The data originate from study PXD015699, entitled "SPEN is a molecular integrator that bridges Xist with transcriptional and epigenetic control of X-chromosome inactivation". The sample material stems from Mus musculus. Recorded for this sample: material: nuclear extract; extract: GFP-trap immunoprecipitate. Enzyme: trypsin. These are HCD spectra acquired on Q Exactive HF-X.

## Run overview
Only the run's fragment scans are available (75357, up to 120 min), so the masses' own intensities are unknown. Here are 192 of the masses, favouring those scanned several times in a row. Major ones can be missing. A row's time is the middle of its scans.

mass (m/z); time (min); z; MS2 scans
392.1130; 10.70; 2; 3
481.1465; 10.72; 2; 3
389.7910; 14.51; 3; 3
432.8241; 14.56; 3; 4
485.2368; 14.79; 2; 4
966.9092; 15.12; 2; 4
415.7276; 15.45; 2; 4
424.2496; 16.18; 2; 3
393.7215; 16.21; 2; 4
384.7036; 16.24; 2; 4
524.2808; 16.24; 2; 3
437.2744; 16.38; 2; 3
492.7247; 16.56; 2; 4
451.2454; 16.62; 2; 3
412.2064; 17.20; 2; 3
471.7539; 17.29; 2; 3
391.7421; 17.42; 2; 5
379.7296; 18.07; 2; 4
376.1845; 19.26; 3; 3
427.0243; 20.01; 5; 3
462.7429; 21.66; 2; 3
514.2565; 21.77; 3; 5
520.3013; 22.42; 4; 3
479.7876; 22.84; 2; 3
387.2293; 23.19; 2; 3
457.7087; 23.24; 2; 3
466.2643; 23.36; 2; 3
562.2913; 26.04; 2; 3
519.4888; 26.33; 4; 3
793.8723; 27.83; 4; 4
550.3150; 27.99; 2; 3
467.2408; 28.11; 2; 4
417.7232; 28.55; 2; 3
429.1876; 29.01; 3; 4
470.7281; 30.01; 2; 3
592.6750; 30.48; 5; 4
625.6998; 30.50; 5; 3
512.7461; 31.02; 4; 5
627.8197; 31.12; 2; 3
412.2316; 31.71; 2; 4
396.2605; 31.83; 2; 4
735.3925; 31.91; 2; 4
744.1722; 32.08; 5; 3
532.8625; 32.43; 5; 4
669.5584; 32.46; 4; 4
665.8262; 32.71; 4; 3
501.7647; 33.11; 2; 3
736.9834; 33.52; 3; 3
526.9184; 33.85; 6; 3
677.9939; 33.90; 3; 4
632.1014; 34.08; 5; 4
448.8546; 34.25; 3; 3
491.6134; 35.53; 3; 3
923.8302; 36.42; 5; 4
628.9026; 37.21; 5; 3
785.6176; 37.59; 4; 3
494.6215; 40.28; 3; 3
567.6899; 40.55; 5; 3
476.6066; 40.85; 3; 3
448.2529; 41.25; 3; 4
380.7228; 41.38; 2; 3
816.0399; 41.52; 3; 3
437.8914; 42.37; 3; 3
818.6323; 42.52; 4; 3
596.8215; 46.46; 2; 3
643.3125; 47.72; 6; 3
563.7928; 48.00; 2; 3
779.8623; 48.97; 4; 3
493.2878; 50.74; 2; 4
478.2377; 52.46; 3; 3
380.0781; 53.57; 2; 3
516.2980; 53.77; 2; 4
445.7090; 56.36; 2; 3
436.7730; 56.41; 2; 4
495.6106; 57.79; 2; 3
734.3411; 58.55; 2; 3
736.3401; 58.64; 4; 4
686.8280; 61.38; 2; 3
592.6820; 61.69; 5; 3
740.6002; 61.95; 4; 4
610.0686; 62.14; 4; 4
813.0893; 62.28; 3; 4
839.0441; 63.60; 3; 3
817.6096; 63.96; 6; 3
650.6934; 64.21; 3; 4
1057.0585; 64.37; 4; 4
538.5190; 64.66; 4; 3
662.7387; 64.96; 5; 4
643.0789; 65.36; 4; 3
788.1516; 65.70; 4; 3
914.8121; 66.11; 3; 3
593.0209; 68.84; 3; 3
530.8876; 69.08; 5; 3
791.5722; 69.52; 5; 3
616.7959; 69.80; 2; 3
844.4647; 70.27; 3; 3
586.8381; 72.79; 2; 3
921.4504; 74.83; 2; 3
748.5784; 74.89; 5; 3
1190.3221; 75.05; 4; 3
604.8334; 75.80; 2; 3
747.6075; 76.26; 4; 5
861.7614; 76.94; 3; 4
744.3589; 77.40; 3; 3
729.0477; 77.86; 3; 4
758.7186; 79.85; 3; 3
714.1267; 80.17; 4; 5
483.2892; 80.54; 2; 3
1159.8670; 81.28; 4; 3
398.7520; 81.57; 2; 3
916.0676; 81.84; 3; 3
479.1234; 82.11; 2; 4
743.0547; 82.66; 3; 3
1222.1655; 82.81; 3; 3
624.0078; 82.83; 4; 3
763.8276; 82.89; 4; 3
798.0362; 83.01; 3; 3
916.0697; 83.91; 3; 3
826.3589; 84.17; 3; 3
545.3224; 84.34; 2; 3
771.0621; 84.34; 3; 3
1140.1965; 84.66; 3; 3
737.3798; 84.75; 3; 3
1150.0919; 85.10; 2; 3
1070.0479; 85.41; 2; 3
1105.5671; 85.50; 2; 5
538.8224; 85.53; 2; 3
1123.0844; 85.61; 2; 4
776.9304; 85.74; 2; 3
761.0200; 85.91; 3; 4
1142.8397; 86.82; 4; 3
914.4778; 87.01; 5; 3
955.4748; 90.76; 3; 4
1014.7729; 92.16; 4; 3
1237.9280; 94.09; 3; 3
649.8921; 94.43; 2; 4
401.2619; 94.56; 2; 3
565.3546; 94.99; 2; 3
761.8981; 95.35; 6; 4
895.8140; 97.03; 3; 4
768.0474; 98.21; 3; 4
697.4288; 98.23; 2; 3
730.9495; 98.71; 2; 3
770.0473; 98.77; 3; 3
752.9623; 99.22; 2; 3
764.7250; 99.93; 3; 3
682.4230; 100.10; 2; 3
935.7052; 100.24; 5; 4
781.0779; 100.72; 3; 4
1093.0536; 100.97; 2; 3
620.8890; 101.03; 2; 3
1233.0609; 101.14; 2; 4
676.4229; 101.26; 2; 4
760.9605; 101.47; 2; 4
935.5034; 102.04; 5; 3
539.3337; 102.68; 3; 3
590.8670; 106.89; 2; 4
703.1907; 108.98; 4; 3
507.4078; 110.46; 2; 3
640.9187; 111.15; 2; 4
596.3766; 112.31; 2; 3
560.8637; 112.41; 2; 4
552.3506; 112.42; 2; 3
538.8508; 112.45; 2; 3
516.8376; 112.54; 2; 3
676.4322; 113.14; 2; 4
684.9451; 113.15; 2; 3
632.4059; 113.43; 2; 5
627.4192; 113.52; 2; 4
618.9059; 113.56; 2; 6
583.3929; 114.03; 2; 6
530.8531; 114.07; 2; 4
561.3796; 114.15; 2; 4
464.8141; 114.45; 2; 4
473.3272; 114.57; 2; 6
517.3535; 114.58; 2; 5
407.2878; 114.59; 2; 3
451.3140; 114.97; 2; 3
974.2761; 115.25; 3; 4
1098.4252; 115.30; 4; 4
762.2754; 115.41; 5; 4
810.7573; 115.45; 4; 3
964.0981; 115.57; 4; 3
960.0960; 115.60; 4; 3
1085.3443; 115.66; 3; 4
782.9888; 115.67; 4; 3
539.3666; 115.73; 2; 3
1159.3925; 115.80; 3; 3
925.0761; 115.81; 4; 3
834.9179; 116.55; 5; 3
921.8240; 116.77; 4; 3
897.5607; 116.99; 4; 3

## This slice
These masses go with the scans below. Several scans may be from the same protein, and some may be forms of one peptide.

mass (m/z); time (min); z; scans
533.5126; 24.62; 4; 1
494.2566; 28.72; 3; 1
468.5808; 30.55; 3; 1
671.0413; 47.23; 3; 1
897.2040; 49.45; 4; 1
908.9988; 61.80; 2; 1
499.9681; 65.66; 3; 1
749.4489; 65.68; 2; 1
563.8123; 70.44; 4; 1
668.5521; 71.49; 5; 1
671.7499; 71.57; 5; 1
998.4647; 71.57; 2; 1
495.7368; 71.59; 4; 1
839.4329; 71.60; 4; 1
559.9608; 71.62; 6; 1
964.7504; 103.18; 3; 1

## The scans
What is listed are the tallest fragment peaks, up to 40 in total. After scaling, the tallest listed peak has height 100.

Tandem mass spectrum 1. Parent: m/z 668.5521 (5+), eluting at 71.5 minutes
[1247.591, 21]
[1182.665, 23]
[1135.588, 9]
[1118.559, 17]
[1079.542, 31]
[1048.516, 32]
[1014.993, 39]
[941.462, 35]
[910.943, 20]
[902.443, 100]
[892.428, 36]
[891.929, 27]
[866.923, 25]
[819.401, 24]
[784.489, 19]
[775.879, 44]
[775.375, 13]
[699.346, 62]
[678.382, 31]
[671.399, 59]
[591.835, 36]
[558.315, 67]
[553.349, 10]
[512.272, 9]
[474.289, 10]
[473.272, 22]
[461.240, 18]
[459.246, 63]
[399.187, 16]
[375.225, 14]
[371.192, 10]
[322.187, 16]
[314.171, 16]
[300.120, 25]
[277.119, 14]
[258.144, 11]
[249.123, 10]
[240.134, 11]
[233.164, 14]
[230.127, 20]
Ion assignments:
558.315 y4+
459.246 y3+
671.399 y5+
775.879 b15++
1014.993 b19++
892.428 b17++ iso1
591.835 y10++
941.462 b18++
891.929 b17++
300.120 internal-PSD
819.401 b23+++
1182.665 y10+
230.127 y3++
784.489 y6+
1118.559 b21-H2O++
399.187 internal-PSDV
322.187 y2+
512.272 internal-PSDVL
Proposed peptide: ASEPAGGPRREDIVDTMVFKPSDVLLVHFR
Match probability: 0.90
Competing matches: none in contention
Likely interfering peptide: SLADIEKEYNYGFVVEK (3+), giving y3+ 375.225, y4+ 474.289, y6+ 678.382, y10+ 1247.591

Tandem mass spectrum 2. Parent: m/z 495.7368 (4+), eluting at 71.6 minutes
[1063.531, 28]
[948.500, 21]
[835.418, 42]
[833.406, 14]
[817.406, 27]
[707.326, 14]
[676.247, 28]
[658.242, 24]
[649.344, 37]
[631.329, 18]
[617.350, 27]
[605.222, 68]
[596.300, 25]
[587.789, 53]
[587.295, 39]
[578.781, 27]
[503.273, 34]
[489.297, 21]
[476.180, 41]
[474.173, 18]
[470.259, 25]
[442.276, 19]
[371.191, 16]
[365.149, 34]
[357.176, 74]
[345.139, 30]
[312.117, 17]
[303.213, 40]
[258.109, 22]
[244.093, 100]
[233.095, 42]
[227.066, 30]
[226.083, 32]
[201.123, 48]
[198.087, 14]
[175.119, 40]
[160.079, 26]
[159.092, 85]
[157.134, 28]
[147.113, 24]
Ion assignments:
244.093 internal-DQ
159.092 imm. W
357.176 internal-IQD
605.222 b5+
587.789 y8-NH3++
233.095 b2+
835.418 y5+
476.180 b4+
303.213 y2+
587.295 y8-H2O++
345.139 internal-TDQ
1063.531 y7+
617.350 y4+
470.259 internal-IQDL
596.300 y8++
658.242 b6-H2O+
147.113 y1+
258.109 internal-QE
948.500 y6+
489.297 y3+
Proposed peptide: MTDQEAIQDLW(+31.99)QWRK
Match probability: 0.55
Competing matches: MTDQEAIQDLWQW(+31.99)RK, 0.30

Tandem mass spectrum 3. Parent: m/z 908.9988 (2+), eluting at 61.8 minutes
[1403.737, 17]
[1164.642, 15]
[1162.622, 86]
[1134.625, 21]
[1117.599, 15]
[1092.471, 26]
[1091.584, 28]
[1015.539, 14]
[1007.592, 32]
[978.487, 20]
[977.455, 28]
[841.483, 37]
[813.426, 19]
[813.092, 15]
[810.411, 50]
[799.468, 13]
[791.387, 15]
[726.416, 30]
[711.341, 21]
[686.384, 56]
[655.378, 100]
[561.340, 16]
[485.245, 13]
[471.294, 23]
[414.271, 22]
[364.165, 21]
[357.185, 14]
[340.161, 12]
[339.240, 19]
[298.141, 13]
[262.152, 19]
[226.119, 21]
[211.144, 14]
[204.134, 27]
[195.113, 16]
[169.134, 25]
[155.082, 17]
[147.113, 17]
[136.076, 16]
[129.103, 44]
Ion assignments:
655.378 y7+
1162.622 b11+
810.411 b7+
129.103 y1-H2O+
1007.592 y11+
726.416 y8+
1091.584 b10+
204.134 y2+
471.294 y5+
414.271 y4+
226.119 internal-QP
711.341 b6+
1134.625 a11+
155.082 internal-GP
1403.737 b14+
147.113 y1+
357.185 b3+
211.144 internal-PL
485.245 b4+
340.161 b3-NH3+
Proposed peptide: (+42.01)-ASRQPEVPALAPSGPLGK
Match probability: 0.99
Competing matches: none in contention

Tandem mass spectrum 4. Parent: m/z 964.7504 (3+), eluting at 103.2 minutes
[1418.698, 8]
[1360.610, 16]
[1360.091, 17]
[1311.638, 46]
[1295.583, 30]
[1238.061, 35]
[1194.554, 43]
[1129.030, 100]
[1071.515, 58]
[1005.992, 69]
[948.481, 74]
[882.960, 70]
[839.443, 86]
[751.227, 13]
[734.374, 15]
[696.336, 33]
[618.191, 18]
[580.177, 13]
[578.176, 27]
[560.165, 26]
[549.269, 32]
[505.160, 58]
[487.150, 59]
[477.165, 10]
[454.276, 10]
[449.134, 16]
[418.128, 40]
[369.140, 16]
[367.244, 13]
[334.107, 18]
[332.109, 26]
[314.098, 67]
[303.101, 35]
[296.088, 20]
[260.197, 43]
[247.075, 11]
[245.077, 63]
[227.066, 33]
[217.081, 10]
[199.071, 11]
Ion assignments:
1129.030 y19++
839.443 y14++
948.481 y16++
882.960 y15++
1005.992 y17++
314.098 internal-EDS-H2O
245.077 internal-ED
487.150 b4-H2O+
1071.515 y18++
505.160 b4+
1311.638 y11+
260.197 y2+
1194.554 y20++
418.128 b3+
303.101 b2+
1238.061 y21++
696.336 y6+
227.066 internal-ED-H2O
549.269 y5+
1295.583 y22++
332.109 internal-EDS
618.191 b5-H2O+
334.107 internal-DSM
1360.091 y23++
449.134 internal-DSMD
734.374 y12++
751.227 b6+
367.244 internal-PLR
247.075 internal-MD
454.276 internal-SPLR
217.081 internal-ED-CO
477.165 a4+
Proposed peptide: (+42.01)-MEDSMDMDMSPLRPQNYLFGCELK
Match probability: 0.99
Competing matches: none in contention

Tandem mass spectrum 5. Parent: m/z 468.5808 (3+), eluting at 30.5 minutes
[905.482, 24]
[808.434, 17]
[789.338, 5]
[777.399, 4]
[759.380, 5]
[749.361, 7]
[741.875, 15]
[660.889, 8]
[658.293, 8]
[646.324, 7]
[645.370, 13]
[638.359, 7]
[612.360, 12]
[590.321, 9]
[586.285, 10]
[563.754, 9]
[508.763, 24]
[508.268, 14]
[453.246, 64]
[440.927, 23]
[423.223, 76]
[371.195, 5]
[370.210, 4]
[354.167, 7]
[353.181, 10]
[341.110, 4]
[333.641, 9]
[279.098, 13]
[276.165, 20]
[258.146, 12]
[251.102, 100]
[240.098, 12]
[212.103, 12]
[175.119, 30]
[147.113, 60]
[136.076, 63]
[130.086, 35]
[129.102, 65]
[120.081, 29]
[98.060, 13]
Ion assignments:
251.102 internal-YD-CO
129.102 y1-H2O+
453.246 y7++
136.076 imm. Y
147.113 y1+
130.086 y1-NH3+
905.482 y7+
508.763 y8-NH3++
808.434 y6+
508.268 y8-H2O++
279.098 internal-YD
645.370 y5+
240.098 b2-H2O+
353.181 b3-H2O+
354.167 b3-NH3+
371.195 b3+
759.380 b6+
Proposed peptide: QELQPYDRNLK
Match probability: 0.99
Competing matches: none in contention

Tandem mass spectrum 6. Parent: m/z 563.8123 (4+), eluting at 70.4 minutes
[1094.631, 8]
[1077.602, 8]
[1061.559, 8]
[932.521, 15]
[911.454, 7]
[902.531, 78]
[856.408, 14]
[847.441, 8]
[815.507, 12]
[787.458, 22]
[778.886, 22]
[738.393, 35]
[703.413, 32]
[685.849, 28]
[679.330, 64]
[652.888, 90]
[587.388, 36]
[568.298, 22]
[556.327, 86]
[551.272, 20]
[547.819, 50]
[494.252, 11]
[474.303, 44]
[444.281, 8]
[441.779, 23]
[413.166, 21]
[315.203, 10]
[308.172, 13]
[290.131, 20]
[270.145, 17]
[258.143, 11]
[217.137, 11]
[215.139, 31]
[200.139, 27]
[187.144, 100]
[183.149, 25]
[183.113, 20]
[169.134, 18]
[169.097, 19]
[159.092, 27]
Ion assignments:
652.888 y11++
679.330 b6+
547.819 y9++
703.413 y12++
685.849 b13++
159.092 imm. W
441.779 y7++
787.458 y14++
551.272 b5+
270.145 internal-PAT
308.172 b3+
494.252 b4+
1094.631 y9+
847.441 b16-H2O++
1077.602 y9-NH3+
Proposed peptide: HGLWGQPATPLPDVELRLPR
Match probability: 0.90
Competing matches: none in contention

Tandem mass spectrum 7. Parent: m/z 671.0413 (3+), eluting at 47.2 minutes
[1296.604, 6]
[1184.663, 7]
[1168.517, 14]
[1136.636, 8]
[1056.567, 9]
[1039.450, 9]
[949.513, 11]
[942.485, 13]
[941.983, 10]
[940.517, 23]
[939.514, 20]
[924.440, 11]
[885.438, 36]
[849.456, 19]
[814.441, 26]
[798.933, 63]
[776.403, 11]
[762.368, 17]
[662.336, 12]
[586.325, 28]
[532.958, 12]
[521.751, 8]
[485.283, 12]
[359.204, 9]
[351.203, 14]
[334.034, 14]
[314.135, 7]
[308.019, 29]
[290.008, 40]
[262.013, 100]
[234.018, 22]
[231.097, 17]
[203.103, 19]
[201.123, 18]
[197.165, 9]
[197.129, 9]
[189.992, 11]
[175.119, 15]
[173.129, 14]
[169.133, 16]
Ion assignments:
798.933 y14++
814.441 y7+
940.517 y17-H2O++
849.456 y15++
201.123 b2+
175.119 y1+
173.129 a2+
949.513 y17++
1056.567 y9+
359.204 y3+
1184.663 y10+
314.135 internal-PTD
Proposed peptide: LSLTPTDVKELPTKEPSR
Match probability: 0.99
Competing matches: none in contention

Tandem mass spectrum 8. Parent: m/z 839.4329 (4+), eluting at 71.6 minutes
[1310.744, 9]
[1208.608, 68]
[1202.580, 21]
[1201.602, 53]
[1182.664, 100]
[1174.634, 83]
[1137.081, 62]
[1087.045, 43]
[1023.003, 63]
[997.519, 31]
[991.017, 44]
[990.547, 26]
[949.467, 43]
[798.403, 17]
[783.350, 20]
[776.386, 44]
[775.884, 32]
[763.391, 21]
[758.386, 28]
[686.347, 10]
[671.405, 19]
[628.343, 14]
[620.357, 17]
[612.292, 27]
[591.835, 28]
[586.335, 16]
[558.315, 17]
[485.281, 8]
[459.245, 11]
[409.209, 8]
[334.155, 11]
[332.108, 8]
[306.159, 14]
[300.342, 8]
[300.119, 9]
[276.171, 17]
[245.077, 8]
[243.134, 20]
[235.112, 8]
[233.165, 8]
Relative to scan 1, the neutral mass is about 15.98 Da heavier. Recurring here: that scan's b15++, y3+, y4+, y5+, y10+ and y10++. Shifted by that mass, divided by the ion's charge: that scan's b18++ to 949.467, b19++ to 1023.003.
Ion assignments:
1182.664 y10+
1023.003 b19++
776.386 b15++ iso1
949.467 b18++
1087.045 b20++
775.884 b15++
591.835 y10++
612.292 b12++
671.405 y5+
558.315 y4+
459.245 y3+
1310.744 y11+
300.119 internal-PSD
Proposed peptide: ASEPAGGPRREDIVDTM(+15.99)VFKPSDVLLVHFR
Match probability: 0.90
Competing matches: none in contention

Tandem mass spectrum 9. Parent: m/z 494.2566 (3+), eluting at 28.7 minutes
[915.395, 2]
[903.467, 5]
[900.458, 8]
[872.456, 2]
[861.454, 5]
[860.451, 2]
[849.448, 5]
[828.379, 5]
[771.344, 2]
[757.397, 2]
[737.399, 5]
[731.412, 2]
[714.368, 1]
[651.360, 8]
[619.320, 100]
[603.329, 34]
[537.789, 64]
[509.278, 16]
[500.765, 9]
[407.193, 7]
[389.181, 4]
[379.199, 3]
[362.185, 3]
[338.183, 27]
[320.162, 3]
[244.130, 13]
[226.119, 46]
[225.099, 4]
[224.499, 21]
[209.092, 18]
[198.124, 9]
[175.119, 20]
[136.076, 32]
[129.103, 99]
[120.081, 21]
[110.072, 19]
Ion assignments:
619.320 y10++
537.789 y9++
226.119 b2-H2O+
136.076 imm. Y
338.183 y2+
175.119 y1+
509.278 y8++
244.130 b2+
500.765 y8-NH3++
407.193 b3+
903.467 y7-NH3+
389.181 b3-H2O+
379.199 b7++
Proposed peptide: DKYGPPVRTEYR
Match probability: 0.99
Competing matches: none in contention

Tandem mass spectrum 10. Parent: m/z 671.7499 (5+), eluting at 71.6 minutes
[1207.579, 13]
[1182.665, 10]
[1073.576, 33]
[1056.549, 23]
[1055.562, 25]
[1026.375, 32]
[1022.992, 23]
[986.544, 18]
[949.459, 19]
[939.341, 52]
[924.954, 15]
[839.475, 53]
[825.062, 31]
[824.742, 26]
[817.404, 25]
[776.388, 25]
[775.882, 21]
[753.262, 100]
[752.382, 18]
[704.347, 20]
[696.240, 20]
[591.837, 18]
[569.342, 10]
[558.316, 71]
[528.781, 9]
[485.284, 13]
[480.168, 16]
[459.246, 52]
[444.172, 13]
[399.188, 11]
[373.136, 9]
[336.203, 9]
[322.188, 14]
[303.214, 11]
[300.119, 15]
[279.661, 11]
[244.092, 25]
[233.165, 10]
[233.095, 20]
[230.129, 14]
Same neutral mass as scan 8, at another charge and at about the same time. Recurring here: that scan's b15++, b18++, b19++, y3+, y4+, y10+ and y10++.
Ion assignments:
558.316 y4+
459.246 y3+
824.742 b23+++
776.388 b15++ iso1
817.404 b16-H2O++
1022.992 b19++
775.882 b15++
949.459 b18++
591.837 y10++
300.119 internal-PSD
230.129 y3++
322.188 y2+
279.661 y4++
399.188 internal-PSDV
1182.665 y10+
336.203 y5++
Proposed peptide: ASEPAGGPRREDIVDTM(+15.99)VFKPSDVLLVHFR
Match probability: 0.90
Competing matches: none in contention

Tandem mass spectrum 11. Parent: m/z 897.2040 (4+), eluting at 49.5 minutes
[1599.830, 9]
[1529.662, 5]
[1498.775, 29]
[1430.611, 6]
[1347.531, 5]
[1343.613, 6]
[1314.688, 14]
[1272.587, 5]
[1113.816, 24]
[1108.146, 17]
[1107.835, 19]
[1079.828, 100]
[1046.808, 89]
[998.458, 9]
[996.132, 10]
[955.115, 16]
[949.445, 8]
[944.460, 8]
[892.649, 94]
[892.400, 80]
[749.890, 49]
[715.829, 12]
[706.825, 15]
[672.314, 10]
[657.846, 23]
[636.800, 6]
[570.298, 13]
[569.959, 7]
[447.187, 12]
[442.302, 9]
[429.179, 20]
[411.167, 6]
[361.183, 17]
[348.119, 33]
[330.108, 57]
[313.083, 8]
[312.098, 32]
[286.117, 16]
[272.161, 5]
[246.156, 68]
Ion assignments:
749.890 y15++
1498.775 y15+
657.846 y13++
706.825 b13-H2O++
1314.688 y13+
715.829 b13++
672.314 b12++
442.302 y4+
1599.830 y16+
998.458 b8-NH3+
944.460 b18++
1343.613 b12+
636.800 b11++
1272.587 b11+
272.161 internal-SLA
Proposed peptide: YQHLDKTEEGAASVSSLAVTPSPATDSSDKAPVVK
Match probability: 0.60
Competing matches: none in contention

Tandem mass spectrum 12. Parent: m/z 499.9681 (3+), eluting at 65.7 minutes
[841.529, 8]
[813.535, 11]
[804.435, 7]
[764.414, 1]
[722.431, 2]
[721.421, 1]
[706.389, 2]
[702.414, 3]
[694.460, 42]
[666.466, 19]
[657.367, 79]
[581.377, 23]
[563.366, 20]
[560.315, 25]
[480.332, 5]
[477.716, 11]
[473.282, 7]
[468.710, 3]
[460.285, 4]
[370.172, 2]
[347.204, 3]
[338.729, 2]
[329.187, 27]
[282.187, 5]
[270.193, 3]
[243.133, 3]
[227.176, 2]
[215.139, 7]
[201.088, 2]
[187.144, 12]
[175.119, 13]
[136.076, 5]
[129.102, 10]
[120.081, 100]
Ion assignments:
120.081 imm. F
657.367 y6+
694.460 b6+
329.187 y6++
560.315 y5+
581.377 b5+
563.366 b5-H2O+
666.466 a6+
175.119 y1+
187.144 internal-LT-CO
813.535 a7+
841.529 b7+
473.282 y4+
804.435 y7+
215.139 internal-LT
282.187 b5-H2O++
480.332 b4+
270.193 b2+
370.172 internal-PSAN
338.729 b6-H2O++
Proposed peptide: RLPLTLFPSANLR
Match probability: 0.99
Competing matches: none in contention

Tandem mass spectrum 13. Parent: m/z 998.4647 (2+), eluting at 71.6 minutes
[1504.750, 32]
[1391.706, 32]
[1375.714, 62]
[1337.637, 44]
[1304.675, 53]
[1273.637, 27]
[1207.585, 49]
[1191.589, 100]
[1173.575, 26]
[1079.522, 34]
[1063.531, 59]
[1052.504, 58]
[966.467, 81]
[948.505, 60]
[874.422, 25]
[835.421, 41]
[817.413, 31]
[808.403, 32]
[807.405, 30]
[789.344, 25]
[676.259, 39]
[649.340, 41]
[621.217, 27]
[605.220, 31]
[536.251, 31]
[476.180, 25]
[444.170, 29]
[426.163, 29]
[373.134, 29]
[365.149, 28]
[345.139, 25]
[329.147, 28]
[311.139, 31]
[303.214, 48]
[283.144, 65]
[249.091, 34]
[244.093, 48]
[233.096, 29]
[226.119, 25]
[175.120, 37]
Ion assignments:
1191.589 y8+
966.467 p-CH4SO++
1375.714 y10+
948.505 y6+
1063.531 y7+
1304.675 y9+
244.093 internal-DQ
303.214 y2+
649.340 y4+
835.421 y5+
249.091 b2+
808.403 y12-NH3++
1504.750 y11+
373.134 internal-DQE
444.170 internal-DQEA
329.147 internal-QEA
621.217 b5+
1173.575 y8-H2O+
874.422 y13++
345.139 internal-TDQ
Proposed peptide: M(+15.99)TDQEAIQDLWQW(+31.99)RK
Match probability: 0.85
Competing matches: none in contention

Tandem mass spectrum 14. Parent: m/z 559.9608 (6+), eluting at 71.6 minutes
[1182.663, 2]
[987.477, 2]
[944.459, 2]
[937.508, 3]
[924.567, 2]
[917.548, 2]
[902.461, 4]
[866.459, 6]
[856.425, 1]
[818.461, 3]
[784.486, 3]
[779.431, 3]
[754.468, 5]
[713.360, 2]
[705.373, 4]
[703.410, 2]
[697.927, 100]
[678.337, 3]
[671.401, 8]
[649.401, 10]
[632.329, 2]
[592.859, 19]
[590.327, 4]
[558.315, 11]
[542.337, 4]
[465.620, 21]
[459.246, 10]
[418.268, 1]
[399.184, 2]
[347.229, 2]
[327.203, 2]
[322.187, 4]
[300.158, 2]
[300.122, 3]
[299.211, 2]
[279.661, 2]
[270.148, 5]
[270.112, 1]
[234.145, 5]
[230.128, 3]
The same neutral mass as scan 10, in a different charge state and at about the same time. The peaks in common include that scan's y2+, y3+, y3++, y4+, y4++ and y10+.
Ion assignments:
558.315 y4+
459.246 y3+
671.401 y5+
322.187 y2+
784.486 y6+
230.128 y3++
279.661 y4++
1182.663 y10+
270.112 b3-H2O+
Proposed peptide: ASEPAGGPRREDIVDTM(+15.99)VFKPSDVLLVHFR
Match probability: 0.60
Competing matches: none in contention

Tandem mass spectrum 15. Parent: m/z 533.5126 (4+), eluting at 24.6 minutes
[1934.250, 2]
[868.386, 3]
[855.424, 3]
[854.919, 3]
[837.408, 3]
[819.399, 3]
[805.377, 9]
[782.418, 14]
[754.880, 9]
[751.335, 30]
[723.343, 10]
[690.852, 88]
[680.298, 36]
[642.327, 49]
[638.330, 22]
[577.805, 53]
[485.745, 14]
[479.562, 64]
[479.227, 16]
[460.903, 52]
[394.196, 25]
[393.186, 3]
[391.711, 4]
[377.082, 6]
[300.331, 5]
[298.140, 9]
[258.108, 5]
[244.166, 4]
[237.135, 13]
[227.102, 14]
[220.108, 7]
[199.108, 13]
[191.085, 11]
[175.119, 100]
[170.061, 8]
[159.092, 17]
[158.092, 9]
Ion assignments:
175.119 y1+
690.852 y12++
577.805 y10++
460.903 y12+++
642.327 y11++
680.298 b7+
751.335 b8+
485.745 y8++
227.102 internal-PE
237.135 b2+
199.108 internal-PE-CO
723.343 a8+
754.880 y14++
158.092 y1-NH3+
298.140 internal-APE
258.108 internal-GEA
855.424 y16++ iso1
819.399 y15++
854.919 y16++
Proposed peptide: VHGEAEGAPEALGREHTSQR
Match probability: 0.99
Competing matches: none in contention

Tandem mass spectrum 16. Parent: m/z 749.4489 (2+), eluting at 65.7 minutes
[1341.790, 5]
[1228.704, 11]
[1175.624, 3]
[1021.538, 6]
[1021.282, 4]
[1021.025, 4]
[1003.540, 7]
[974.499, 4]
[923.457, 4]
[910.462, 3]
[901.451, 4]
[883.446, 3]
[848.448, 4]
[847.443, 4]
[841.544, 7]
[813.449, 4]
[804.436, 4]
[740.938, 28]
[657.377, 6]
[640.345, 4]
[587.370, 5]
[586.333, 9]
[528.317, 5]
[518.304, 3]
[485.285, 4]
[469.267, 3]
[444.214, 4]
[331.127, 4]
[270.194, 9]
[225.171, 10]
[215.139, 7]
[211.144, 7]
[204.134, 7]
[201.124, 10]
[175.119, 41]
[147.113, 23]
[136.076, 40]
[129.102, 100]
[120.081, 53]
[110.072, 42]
Same neutral mass as scan 12, in a different charge state and at about the same time. Shared peaks include scan 12's b2+, y1+ and y7+.
Ion assignments:
120.081 imm. F
175.119 y1+
740.938 p-NH3++
1228.704 y11+
270.194 b2+
1341.790 y12+
640.345 y6-NH3+
804.436 y7+
Proposed peptide: RLPLTLFPSANLR
Match probability: 0.90
Competing matches: none in contention

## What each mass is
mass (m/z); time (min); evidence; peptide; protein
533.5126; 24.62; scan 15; VHGEAEGAPEALGREHTSQR; Tcf7
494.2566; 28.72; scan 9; DKYGPPVRTEYR; Srsf6
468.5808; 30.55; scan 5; QELQPYDRNLK; Tcf7
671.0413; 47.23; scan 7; LSLTPTDVKELPTKEPSR; Atxn2l
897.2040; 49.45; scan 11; YQHLDKTEEGAASVSSLAVTPSPATDSSDKAPVVK (uncertain); P33monox, if the peptide is right
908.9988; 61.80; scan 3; (+42.01)-ASRQPEVPALAPSGPLGK; P33monox
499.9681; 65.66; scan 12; RLPLTLFPSANLR; Fhl1
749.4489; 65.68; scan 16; RLPLTLFPSANLR; Fhl1
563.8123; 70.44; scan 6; HGLWGQPATPLPDVELRLPR; Polg
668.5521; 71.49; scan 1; ASEPAGGPRREDIVDTMVFKPSDVLLVHFR; Atxn2l
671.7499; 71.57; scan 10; ASEPAGGPRREDIVDTM(+15.99)VFKPSDVLLVHFR; Atxn2l
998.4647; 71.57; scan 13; M(+15.99)TDQEAIQDLWQW(+31.99)RK; Npm1
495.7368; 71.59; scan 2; MTDQEAIQDLW(+31.99)QWRK (site uncertain); Npm1
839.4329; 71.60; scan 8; ASEPAGGPRREDIVDTM(+15.99)VFKPSDVLLVHFR; Atxn2l
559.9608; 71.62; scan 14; ASEPAGGPRREDIVDTM(+15.99)VFKPSDVLLVHFR (uncertain); Atxn2l, if the peptide is right
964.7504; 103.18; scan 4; (+42.01)-MEDSMDMDMSPLRPQNYLFGCELK; Npm1

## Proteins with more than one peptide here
- Scans 1, 7, 8 and 10: 2 peptides of Ataxin-2-like protein (Atxn2l, Q7TQH0). These scans cover residues 165-194 and 502-519 of its 1049 residues. Scan 14 may belong here too.
- Scans 2, 4 and 13: 2 peptides of Nucleophosmin (Npm1, Q61937). These scans cover residues 1-24 and 276-290 of its 292 residues.
- Scans 5 and 15: 2 peptides of Transcription factor 7 (Tcf7, Q00417). These scans cover residues 75-94 and 278-288 of its 419 residues.